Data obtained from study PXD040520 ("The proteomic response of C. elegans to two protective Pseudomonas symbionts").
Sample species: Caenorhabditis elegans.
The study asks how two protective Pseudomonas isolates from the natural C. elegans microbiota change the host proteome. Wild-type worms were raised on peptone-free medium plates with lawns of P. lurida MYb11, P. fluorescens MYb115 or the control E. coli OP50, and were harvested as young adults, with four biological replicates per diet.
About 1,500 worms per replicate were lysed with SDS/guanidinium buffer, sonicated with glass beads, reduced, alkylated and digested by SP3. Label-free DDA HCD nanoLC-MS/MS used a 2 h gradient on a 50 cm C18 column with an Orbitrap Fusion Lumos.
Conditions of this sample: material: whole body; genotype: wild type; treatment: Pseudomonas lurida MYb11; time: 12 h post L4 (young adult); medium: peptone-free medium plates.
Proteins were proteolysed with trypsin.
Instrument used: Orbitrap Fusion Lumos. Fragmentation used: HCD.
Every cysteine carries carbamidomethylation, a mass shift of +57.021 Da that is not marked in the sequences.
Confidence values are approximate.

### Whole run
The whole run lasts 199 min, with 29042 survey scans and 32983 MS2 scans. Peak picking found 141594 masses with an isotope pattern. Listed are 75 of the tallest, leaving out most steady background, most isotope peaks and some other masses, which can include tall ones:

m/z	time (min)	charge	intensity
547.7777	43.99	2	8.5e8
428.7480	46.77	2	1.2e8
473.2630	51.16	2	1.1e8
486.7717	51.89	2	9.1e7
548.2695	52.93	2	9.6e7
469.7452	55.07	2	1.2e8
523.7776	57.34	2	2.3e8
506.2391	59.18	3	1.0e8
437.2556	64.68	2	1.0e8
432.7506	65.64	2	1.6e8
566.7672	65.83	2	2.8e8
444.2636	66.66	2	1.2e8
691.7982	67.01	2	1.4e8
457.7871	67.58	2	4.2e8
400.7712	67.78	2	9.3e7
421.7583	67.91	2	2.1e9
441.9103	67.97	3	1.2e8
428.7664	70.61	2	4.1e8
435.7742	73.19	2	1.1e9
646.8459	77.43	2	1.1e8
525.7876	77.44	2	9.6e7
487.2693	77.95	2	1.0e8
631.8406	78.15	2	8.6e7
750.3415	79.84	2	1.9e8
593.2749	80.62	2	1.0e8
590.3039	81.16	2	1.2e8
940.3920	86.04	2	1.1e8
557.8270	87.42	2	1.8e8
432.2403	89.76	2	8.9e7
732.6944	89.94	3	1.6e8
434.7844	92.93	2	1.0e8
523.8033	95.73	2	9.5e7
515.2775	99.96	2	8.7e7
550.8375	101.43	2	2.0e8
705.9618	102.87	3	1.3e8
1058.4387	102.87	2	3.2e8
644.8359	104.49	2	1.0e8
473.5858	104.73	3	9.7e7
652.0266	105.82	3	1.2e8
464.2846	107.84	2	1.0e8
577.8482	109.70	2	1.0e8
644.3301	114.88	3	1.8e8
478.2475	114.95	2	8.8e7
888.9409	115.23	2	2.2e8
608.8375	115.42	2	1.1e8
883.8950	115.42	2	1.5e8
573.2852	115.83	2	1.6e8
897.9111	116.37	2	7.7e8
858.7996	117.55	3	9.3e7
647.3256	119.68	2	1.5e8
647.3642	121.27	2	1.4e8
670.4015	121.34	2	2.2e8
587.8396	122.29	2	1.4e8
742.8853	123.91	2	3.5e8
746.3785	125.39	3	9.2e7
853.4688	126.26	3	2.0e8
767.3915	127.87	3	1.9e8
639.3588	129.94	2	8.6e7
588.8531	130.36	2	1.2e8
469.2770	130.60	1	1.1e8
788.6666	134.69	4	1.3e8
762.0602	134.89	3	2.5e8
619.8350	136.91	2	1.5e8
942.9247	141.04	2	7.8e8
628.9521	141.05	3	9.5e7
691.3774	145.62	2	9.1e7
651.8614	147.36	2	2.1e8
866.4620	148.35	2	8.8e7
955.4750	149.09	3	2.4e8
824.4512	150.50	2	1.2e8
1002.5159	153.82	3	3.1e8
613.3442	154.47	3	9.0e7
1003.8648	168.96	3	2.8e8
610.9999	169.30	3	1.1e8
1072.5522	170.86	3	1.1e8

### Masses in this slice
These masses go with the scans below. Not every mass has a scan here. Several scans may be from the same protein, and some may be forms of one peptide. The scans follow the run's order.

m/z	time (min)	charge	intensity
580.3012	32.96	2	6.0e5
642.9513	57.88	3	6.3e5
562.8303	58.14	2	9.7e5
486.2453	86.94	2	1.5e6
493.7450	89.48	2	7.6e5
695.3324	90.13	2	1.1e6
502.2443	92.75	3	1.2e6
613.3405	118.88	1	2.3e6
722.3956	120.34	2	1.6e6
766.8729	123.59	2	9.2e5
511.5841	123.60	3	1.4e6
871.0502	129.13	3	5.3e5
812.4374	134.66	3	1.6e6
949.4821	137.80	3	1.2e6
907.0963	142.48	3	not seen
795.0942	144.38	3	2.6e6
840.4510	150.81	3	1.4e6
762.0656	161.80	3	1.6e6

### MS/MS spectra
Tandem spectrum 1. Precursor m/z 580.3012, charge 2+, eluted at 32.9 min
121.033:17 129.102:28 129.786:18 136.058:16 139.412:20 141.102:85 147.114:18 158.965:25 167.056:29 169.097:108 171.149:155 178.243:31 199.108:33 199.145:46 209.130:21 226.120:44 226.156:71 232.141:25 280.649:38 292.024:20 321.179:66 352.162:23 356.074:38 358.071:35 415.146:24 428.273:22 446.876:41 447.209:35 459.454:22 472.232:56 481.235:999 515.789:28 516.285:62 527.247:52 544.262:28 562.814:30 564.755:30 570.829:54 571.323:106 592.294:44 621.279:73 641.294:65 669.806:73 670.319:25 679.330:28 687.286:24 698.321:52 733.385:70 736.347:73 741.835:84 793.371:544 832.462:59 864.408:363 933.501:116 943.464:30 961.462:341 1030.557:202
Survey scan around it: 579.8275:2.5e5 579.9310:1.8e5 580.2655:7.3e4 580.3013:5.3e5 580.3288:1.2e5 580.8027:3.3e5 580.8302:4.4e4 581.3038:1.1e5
Identified fragments:
y1 +K 147.114
y3 +SS 321.179
y6 +GVD 592.294
y7 +S 679.330
y8 +G 736.347
y9 +G 793.371
y10 +A 864.408
y11 +P 961.462
y11(2+) 481.235
b2 +VV 199.145
y1-H2O 129.102
y11-H2O(2+) 472.232
a2 171.149
internal PA-CO 141.102
internal PA 169.097
internal PAG 226.120
Best hit: VVPAGGSGVDSSK
Reliability: very high
Protein: Actin-interacting protein 1 (unc-78, Q11176)

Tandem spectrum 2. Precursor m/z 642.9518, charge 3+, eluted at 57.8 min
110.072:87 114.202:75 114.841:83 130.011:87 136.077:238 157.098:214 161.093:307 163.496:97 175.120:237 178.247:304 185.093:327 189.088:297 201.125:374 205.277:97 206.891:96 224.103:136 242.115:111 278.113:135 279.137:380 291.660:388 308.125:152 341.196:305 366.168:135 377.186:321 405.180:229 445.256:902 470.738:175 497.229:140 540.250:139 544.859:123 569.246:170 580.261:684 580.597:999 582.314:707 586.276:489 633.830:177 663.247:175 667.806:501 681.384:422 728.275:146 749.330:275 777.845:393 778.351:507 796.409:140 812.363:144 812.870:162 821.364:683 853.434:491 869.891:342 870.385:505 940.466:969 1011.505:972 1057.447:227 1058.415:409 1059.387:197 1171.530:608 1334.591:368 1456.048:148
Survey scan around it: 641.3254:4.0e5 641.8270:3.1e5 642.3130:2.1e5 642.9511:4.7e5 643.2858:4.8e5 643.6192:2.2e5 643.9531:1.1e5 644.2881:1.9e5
Identified fragments:
y1 +R 175.120
y4 +GNV 445.256
y5 +H 582.314
y5(2+) 291.660
y6 +V 681.384
y6(2+) 341.196
y7 +D 796.409
y8 +G 853.434
y9 +S 940.466
y9(2+) 470.738
y10 +A 1011.505
y11 +C 1171.530
y11(2+) 586.276
y12 +Y 1334.591
y12(2+) 667.806
y13(2+) +Y 749.330
y14(2+) +G 777.845
y15(2+) +S 821.364
y16(2+) +P 869.891
y16(3+) 580.261
b2 +TS 189.088
y15-H2O(2+) 812.363
a2 161.093
internal SP-CO 157.098
internal SP 185.093
internal PSG-H2O 224.103
internal PSG 242.115
internal SGY 308.125
internal PSGY 405.180
internal PSGYYC 728.275
H immonium 110.072
Y immonium 136.077
y16(3+) 13C 580.597
y14(2+) 13C 778.351
y15-H2O(2+) 13C 812.870
Best hit: TSPSGYYCASGDVHGNVR
Reliability: very high
Protein: Actin-interacting protein 1 (unc-78, Q11176)

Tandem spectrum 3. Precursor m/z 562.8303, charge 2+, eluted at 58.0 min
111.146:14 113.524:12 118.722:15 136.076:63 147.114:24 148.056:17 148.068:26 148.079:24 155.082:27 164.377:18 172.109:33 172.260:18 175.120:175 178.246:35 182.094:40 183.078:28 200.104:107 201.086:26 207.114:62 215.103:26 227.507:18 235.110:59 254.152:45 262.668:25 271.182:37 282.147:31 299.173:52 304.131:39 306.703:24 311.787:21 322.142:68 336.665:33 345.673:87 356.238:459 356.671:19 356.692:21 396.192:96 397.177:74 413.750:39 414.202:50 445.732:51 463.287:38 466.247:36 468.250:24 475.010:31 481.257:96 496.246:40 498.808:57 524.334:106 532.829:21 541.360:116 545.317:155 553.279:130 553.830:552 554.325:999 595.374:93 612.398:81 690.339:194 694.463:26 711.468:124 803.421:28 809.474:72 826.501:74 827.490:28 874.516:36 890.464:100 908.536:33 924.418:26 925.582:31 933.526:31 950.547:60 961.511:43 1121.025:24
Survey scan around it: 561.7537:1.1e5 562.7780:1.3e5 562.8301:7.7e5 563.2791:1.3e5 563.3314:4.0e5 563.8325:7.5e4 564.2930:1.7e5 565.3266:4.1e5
Identified fragments:
y1 +R 175.120
y4 +PLR 541.360
y5 +A 612.398
y5(2+) 306.703
y6 +V 711.468
y6(2+) 356.238
y7 +D 826.501
y7(2+) 413.750
y8(2+) +V 463.287
y9(2+) +A 498.808
b2 +QA 200.104
b3 +V 299.173
b4 +D 414.202
b9 950.547
y4-NH3 524.334
y5-NH3 595.374
y7-NH3 809.474
y8-NH3 908.536
b2-H2O 182.094
b2-NH3 183.078
b3-NH3 282.147
b4-H2O 396.192
b4-NH3 397.177
b5-NH3 496.246
b9-NH3 933.526
a2 172.109
a3 271.182
precursor-H2O(2+) 553.830
precursor-NH3(2+) 554.325
internal VD 215.103
Best hit: QAVDVAPLRR
Reliability: very high
Protein: Small ribosomal subunit protein uS7 (rps-5, P49041)

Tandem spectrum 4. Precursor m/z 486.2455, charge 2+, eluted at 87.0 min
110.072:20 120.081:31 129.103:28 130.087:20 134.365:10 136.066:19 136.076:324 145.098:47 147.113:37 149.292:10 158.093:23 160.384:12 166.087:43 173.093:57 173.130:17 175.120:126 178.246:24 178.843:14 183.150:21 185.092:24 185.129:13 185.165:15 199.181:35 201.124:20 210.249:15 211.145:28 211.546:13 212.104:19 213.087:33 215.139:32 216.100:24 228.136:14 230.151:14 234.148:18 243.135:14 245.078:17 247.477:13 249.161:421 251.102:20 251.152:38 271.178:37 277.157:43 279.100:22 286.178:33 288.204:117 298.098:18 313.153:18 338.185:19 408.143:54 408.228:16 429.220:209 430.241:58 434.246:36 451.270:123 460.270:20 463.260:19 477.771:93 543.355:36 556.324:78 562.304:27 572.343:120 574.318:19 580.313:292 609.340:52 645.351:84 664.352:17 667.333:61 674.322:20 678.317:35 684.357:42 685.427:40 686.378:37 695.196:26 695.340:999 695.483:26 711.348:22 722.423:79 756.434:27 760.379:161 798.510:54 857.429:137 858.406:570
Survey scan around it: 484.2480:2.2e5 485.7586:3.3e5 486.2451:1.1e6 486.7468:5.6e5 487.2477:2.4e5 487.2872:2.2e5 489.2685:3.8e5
Identified fragments:
y1 +R 175.120
y2 +L 288.204
y3 +Y 451.270
y4 +E 580.313
y5 +D 695.340
y6 +Y 858.406
b2 +LY 277.157
y1-NH3 158.093
y2-NH3 271.178
y3-NH3 434.246
y4-H2O 562.304
y5-NH3 678.317
a2 249.161
internal DE 245.078
internal YD-CO 251.102
internal YD 279.100
internal YDE 408.143
Y immonium 136.076
Best hit: LYDEYLR
Reliability: very high
Protein: Acetoacetyl-CoA synthetase (sur-5, Q21166)

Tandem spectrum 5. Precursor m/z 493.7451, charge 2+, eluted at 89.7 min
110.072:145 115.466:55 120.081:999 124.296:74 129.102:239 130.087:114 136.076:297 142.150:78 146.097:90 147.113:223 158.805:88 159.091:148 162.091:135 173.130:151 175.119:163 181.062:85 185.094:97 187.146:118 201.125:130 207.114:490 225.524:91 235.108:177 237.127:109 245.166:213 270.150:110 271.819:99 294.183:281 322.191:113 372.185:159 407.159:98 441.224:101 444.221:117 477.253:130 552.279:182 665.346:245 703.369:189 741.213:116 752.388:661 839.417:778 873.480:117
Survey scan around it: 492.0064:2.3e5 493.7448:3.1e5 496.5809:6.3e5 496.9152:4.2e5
Identified fragments:
y1 +K 147.113
y2 +F 294.183
y5 +LEE 665.346
y6 +S 752.388
y7 +S 839.417
b2 +FS 235.108
y1-H2O 129.102
y1-NH3 130.087
a2 207.114
internal SL-CO 173.130
internal SL 201.125
F immonium 120.081
Best hit: FSSLEEFK
Reliability: very high
Protein: Acetoacetyl-CoA synthetase (sur-5, Q21166)

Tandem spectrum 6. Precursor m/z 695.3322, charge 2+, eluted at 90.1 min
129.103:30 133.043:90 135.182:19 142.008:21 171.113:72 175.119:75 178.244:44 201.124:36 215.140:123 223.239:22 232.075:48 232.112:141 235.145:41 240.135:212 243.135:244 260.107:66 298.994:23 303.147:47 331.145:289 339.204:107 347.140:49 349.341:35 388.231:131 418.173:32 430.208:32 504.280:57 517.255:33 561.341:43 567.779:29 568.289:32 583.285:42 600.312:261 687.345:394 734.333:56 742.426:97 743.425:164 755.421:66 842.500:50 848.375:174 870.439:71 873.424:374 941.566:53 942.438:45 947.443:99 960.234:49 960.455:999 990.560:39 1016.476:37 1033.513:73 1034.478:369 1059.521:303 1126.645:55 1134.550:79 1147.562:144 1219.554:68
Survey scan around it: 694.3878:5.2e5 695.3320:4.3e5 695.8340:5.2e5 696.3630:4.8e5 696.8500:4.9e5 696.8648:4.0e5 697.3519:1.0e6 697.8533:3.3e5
Identified fragments:
y1 +R 175.119
y3 +NV 388.231
y5 +PD 600.312
y6 +S 687.345
y7 +W 873.424
y8 +S 960.455
y9 +V 1059.521
y10 +C 1219.554
b2 +VA 171.113
b3 +C 331.145
b4 +V 430.208
y5-NH3 583.285
y8-H2O 942.438
a3 303.147
internal AC 232.075
internal CV-CO 232.112
internal CV 260.107
internal CVS 347.140
C(cam) immonium 133.043
Best hit: VACVSWSPDNVR
Reliability: very high
Protein: Actin-interacting protein 1 (unc-78, Q11176)

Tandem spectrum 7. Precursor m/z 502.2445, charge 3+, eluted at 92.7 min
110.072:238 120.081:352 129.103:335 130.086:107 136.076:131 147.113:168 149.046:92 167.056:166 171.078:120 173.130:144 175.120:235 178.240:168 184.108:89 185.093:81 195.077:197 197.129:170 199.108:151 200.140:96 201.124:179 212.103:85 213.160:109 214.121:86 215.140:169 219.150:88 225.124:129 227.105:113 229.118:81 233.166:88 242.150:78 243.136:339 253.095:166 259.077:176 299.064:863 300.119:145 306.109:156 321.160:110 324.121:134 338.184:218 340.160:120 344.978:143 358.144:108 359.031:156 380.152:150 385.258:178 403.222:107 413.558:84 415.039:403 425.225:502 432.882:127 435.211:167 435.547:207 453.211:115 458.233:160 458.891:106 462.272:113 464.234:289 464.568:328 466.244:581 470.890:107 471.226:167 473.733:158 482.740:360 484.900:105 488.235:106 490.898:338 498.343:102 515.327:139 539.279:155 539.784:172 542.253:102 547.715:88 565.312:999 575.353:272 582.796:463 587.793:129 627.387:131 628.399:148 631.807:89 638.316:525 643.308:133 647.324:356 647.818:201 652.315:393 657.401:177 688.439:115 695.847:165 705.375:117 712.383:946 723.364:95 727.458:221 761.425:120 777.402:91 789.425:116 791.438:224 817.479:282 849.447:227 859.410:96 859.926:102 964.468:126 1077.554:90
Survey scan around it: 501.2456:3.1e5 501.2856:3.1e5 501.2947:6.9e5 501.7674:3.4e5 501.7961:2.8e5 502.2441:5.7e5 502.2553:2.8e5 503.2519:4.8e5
Identified fragments:
y1 +R 175.120
y2 +Y 338.184
y3 +Q 466.244
y4 +V 565.312
y5 +F 712.383
y6 +H 849.447
y6(2+) 425.225
y7 +D 964.468
y7(2+) 482.740
y8 +L 1077.554
y8(2+) 539.279
y9(2+) +S 582.796
y10(2+) +E 647.324
y11(2+) +P 695.847
y11(3+) 464.234
b2 +NP 212.103
y2-NH3 321.160
y7-H2O(2+) 473.733
y10-H2O(2+) 638.316
b2-NH3 195.077
b3-NH3 324.121
a2 184.108
internal SLDH 453.211
internal PESLD 542.253
H immonium 110.072
F immonium 120.081
Y immonium 136.076
y11(3+) 13C 464.568
y8(2+) 13C 539.784
Best hit: NPESLDHFVQYR
Reliability: very high
Protein: Acetoacetyl-CoA synthetase (sur-5, Q21166)

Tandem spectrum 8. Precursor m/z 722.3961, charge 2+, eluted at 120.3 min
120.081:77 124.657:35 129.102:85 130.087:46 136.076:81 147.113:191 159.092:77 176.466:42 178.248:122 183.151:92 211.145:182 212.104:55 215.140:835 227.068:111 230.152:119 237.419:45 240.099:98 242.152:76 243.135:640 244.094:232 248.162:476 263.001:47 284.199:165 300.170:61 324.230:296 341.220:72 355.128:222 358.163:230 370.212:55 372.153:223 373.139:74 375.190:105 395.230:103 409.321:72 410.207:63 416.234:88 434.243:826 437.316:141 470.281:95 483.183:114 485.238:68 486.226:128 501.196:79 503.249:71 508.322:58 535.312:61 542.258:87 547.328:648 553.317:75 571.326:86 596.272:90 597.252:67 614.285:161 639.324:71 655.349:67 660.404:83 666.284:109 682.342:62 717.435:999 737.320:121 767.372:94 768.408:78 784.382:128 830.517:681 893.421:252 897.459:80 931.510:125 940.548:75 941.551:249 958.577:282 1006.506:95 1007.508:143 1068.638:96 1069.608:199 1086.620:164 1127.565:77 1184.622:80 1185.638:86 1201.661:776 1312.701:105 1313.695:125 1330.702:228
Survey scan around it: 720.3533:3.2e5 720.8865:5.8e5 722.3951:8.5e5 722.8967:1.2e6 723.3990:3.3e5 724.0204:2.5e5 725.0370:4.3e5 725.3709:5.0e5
Identified fragments:
y1 +K 147.113
y2 +T 248.162
y3 +W 434.243
y4 +I 547.328
y5 +I 660.404
y6 +G 717.435
y7 +L 830.517
y8 +Q 958.577
y9 +Q 1086.620
y10 +D 1201.661
y11 +E 1330.702
b2 +IE 243.135
b3 +D 358.163
b4 +Q 486.226
b5 +Q 614.285
b7 +LG 784.382
b8 +I 897.459
y1-H2O 129.102
y1-NH3 130.087
y2-H2O 230.152
y3-H2O 416.234
y8-H2O 940.548
y8-NH3 941.551
y9-H2O 1068.638
y9-NH3 1069.608
y9-NH3(2+) 535.312
y10-NH3 1184.622
y11-H2O 1312.701
y11-NH3 1313.695
b5-H2O 596.272
b5-NH3 597.252
b7-NH3 767.372
a2 215.140
internal QL 242.152
internal DQ 244.094
internal LGI 284.199
internal IW 300.170
internal EDQ-H2O 355.128
internal QQL 370.212
internal DQQ 372.153
internal EDQ 373.139
internal GIIW 470.281
internal DQQL 485.238
internal EDQQ 501.196
W immonium 159.092
Best hit: IEDQQLGIIWTK
Reliability: very high
Protein: Actin-interacting protein 1 (unc-78, Q11176)

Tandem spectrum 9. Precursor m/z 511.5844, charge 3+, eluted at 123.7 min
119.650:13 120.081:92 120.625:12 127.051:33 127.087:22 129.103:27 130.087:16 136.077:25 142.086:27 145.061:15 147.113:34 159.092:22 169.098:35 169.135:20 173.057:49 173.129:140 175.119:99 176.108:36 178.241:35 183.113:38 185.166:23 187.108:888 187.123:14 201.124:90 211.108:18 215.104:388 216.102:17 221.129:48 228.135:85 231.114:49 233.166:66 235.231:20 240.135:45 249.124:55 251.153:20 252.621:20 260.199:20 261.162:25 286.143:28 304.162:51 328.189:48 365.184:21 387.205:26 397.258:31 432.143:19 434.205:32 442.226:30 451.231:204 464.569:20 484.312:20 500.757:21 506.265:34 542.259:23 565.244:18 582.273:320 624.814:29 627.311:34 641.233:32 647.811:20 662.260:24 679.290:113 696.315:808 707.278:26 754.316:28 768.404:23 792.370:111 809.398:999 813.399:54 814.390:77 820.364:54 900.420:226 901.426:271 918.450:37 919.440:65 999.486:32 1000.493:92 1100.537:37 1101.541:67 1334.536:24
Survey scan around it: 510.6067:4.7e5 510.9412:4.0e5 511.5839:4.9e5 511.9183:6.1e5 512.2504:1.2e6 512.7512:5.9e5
Identified fragments:
y1 +K 147.113
y2 +L 260.199
y3 +H 397.258
y5 +DD 627.311
y6 +W 813.399
y7 +S 900.420
y8 +V 999.486
y9 +T 1100.537
b2 +GD 173.057
b3 +L 286.143
y1-H2O 129.103
y1-NH3 130.087
y9-NH3(2+) 542.259
a2 145.061
F immonium 120.081
W immonium 159.092
Best hit: GDLFTVSWDDHLK
Reliability: high
Protein: Actin-interacting protein 1 (unc-78, Q11176)
Likely interfering peptide: DVLNMFER (2+), giving y1 175.119, b2 215.104, y2 304.162, b3 328.189, y3 451.231, y4 582.273, y5 696.315, y6 809.398

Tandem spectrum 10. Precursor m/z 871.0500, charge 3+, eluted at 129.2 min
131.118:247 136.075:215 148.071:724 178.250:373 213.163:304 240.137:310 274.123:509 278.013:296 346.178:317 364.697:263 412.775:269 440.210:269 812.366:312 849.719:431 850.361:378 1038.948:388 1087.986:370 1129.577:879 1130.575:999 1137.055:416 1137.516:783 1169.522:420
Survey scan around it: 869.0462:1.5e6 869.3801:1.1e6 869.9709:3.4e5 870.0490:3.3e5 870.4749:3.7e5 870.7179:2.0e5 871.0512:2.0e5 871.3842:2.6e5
Identified fragments: -
Best hit: not identified

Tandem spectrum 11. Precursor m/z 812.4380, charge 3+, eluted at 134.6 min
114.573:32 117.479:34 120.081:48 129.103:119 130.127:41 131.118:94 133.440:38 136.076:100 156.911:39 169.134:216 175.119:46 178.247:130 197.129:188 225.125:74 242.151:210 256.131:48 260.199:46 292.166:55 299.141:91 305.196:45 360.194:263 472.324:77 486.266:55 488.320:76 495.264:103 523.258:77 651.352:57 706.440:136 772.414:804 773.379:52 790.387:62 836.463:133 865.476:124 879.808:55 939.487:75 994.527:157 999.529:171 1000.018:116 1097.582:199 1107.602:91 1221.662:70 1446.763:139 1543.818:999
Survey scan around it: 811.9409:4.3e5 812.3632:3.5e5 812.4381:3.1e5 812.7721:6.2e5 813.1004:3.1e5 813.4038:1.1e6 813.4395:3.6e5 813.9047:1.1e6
Identified fragments:
y1 +R 175.119
y4 +LSL 488.320
y7 +TFE 865.476
y8 +E 994.527
y9 +L 1107.602
y10 +N 1221.662
y12 +PQ 1446.763
y13 +P 1543.818
y13(2+) 772.414
y14(2+) +K 836.463
y16(2+) +YY 999.529
y18(2+) +PV 1097.582
b2 +LQ 242.151
b2-NH3 225.125
b8-H2O(2+) 486.266
internal PV-CO 169.134
internal PV 197.129
internal YK 292.166
internal PVY 360.194
internal PVYY 523.258
internal PVYYK 651.352
F immonium 120.081
Y immonium 136.076
Best hit: LQPVYYKPPQNLETFELSLR
Reliability: very high
Protein: Acetoacetyl-CoA synthetase (sur-5, Q21166)

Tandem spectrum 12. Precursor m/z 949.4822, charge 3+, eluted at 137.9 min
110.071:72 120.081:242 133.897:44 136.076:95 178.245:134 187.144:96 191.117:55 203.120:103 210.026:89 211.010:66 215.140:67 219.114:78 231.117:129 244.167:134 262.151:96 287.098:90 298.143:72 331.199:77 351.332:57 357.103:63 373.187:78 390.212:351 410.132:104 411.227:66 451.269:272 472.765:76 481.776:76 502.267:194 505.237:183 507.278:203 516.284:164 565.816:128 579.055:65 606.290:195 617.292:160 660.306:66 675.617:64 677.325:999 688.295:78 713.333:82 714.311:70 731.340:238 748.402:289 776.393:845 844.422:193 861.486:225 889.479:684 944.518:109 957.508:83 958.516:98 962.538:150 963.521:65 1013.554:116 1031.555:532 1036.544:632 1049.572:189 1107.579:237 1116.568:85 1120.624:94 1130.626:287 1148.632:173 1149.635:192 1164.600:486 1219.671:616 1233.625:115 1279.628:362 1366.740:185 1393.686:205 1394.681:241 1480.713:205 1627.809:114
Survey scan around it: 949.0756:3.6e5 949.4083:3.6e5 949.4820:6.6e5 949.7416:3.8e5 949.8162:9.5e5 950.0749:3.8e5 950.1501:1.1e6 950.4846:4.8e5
Identified fragments:
y2 +SR 262.151
y3 +Q 390.212
y4 +D 505.237
y5 +T 606.290
y6 +A 677.325
y7 +V 776.393
y8 +L 889.479
y9 +F 1036.544
y10 +A 1107.579
y11 +G 1164.600
y12 +N(+0.98) 1279.628
y13 +N 1393.686
y14 +S 1480.713
b2 +TI 215.140
b4 +VH 451.269
b7 +PAE 748.402
b8 +I 861.486
b9 +T 962.538
b9(2+) 481.776
b10 +S 1049.572
b11 +V 1148.632
b12 +A 1219.671
b13 +F 1366.740
y3-NH3 373.187
y6-NH3 660.306
b9-H2O 944.518
b9-H2O(2+) 472.765
b10-H2O 1031.555
b10-H2O(2+) 516.284
b11-H2O 1130.626
b11-H2O(2+) 565.816
a2 187.144
internal AF 219.114
internal NN(+0.98)G 287.098
internal PAE 298.143
internal PAEI 411.227
H immonium 110.071
F immonium 120.081
b11 13C 1149.635
y13 13C 1394.681
Best hit: TIVHPAEITSVAFSNN(+0.98)GAFLVATDQSR
Reliability: high
Protein: Actin-interacting protein 1 (unc-78, Q11176)

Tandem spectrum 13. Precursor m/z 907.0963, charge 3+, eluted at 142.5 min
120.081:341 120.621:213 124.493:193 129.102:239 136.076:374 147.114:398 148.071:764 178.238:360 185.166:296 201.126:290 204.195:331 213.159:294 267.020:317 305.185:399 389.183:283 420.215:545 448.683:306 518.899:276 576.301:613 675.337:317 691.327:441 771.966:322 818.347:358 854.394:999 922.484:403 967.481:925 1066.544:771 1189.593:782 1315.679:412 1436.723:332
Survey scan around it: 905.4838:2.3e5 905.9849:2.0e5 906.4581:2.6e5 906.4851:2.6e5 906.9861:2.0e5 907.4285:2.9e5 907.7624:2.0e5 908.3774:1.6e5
Identified fragments:
y1 +K 147.114
y3 +GT 305.185
y4 +D 420.215
y6 +GV 576.301
y7 +N(+0.98) 691.327
y8 +Y 854.394
y9 +L 967.481
y10 +V 1066.544
y1-H2O 129.102
internal IV-CO 185.166
internal SL 201.126
internal IV 213.159
F immonium 120.081
Y immonium 136.076
Best hit: YNPDGSLFASTGGDGTIVLYN(+0.98)GVDGTK
Reliability: high
Protein: Actin-interacting protein 1 (unc-78, Q11176)

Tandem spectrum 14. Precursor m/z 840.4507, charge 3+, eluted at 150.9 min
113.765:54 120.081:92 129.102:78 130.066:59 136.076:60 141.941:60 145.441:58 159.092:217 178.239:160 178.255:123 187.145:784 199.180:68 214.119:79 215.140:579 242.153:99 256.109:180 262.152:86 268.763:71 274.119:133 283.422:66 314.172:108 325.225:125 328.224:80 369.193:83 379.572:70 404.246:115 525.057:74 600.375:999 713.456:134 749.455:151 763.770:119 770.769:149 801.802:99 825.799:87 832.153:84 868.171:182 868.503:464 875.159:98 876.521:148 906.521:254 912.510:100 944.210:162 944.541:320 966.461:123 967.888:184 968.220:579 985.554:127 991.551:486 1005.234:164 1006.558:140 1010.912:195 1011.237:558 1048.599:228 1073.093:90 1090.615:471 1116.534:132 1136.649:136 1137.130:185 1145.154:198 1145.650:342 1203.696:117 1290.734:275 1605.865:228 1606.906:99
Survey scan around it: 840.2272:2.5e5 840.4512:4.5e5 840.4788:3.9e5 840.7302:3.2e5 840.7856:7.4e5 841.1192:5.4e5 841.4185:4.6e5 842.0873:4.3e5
Identified fragments:
y3 +KEK 404.246
y5 +PV 600.375
y6 +I 713.456
y7 +Y 876.521
y8 +D 991.551
y9 +V 1090.615
y10 +L 1203.696
y11 +S 1290.734
y14 +SDI 1605.865
b2 +WS 274.119
b10 1116.534
y1-H2O 129.102
y2-NH3(2+) 130.066
b2-H2O 256.109
b3-H2O 369.193
internal PVK 325.225
Y immonium 136.076
W immonium 159.092
Best hit: WSLQSVNVSDISLVDYIPVKEK
Reliability: very high
Protein: Small ribosomal subunit protein uS7 (rps-5, P49041)

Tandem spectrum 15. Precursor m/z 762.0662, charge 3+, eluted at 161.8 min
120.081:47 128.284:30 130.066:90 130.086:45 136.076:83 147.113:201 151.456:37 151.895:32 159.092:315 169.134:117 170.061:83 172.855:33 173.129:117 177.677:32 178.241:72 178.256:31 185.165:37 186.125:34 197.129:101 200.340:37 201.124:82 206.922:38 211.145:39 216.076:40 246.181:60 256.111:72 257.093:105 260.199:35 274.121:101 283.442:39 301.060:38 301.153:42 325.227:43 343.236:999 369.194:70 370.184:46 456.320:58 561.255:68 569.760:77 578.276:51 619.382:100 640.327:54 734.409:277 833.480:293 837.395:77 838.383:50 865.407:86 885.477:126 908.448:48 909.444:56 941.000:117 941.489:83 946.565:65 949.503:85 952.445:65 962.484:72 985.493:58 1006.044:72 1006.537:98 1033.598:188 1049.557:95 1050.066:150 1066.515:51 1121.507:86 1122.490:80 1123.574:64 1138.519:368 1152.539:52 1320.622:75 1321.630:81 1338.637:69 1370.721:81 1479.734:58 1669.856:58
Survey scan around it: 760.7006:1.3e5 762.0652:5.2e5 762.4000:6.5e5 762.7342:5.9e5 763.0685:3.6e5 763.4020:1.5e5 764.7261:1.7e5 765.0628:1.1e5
Identified fragments:
y1 +K 147.113
y2 +V 246.181
y3 +P 343.236
y4 +I 456.320
y5 +Y 619.382
y6 +D 734.409
y7 +V 833.480
y8 +L 946.565
y9 +S 1033.598
y12 +SD(+21.98)I 1370.721
y16(2+) 885.477
y17(2+) +Q 949.503
y18(2+) +L 1006.044
y19(2+) +S 1049.557
b2 +WS 274.121
b10 1138.519
b12 +IS 1338.637
y1-NH3 130.086
y3-H2O 325.227
b2-H2O 256.111
b3-H2O 369.194
b12-H2O 1320.622
internal PV-CO 169.134
internal SL-CO 173.129
internal PV 197.129
internal SL 201.124
internal IP 211.145
internal SVN 301.153
Y immonium 136.076
W immonium 159.092
y18(2+) 13C 1006.537
y19(2+) 13C 1050.066
b12-H2O 13C 1321.630
Best hit: WSLQSVNVSDISLVDYIPVK plus a sodium ion in place of a proton (+21.982 Da), site not determined
Reliability: high
Protein: Small ribosomal subunit protein uS7 (rps-5, P49041)

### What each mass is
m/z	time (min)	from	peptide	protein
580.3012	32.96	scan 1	VVPAGGSGVDSSK	unc-78
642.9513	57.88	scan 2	TSPSGYYCASGDVHGNVR	unc-78
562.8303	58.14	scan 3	QAVDVAPLRR	rps-5
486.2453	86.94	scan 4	LYDEYLR	sur-5
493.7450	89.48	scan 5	FSSLEEFK	sur-5
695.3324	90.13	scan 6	VACVSWSPDNVR	unc-78
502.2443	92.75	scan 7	NPESLDHFVQYR	sur-5
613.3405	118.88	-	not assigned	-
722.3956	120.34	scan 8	IEDQQLGIIWTK	unc-78
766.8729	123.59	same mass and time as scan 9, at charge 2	GDLFTVSWDDHLK	unc-78
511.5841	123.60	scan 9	GDLFTVSWDDHLK	unc-78
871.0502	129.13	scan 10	not assigned	-
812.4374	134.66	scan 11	LQPVYYKPPQNLETFELSLR	sur-5
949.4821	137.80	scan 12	TIVHPAEITSVAFSNN(+0.98)GAFLVATDQSR	unc-78
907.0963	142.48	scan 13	YNPDGSLFASTGGDGTIVLYN(+0.98)GVDGTK	unc-78
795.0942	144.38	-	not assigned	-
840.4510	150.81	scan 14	WSLQSVNVSDISLVDYIPVKEK	rps-5
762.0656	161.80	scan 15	WSLQSVNVSDISLVDYIPVK with a sodium ion in place of a proton (+21.982 Da); the site is not settled	rps-5

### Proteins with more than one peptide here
- Scans 1, 2, 6, 8, 9, 12 and 13: 7 peptides of Actin-interacting protein 1 (unc-78, Q11176). These scans cover residues 67-84, 198-224, 283-294, 379-404, 487-513 and 539-550 of its 611 residues.
- Scans 3, 14 and 15: 3 peptides of Small ribosomal subunit protein uS7 (rps-5, P49041). These scans cover residues 29-50 and 143-152 of its 210 residues.
- Scans 4, 5, 7 and 11: 4 peptides of Acetoacetyl-CoA synthetase (sur-5, Q21166). These scans cover residues 43-62, 286-293, 413-419 and 688-699 of its 700 residues.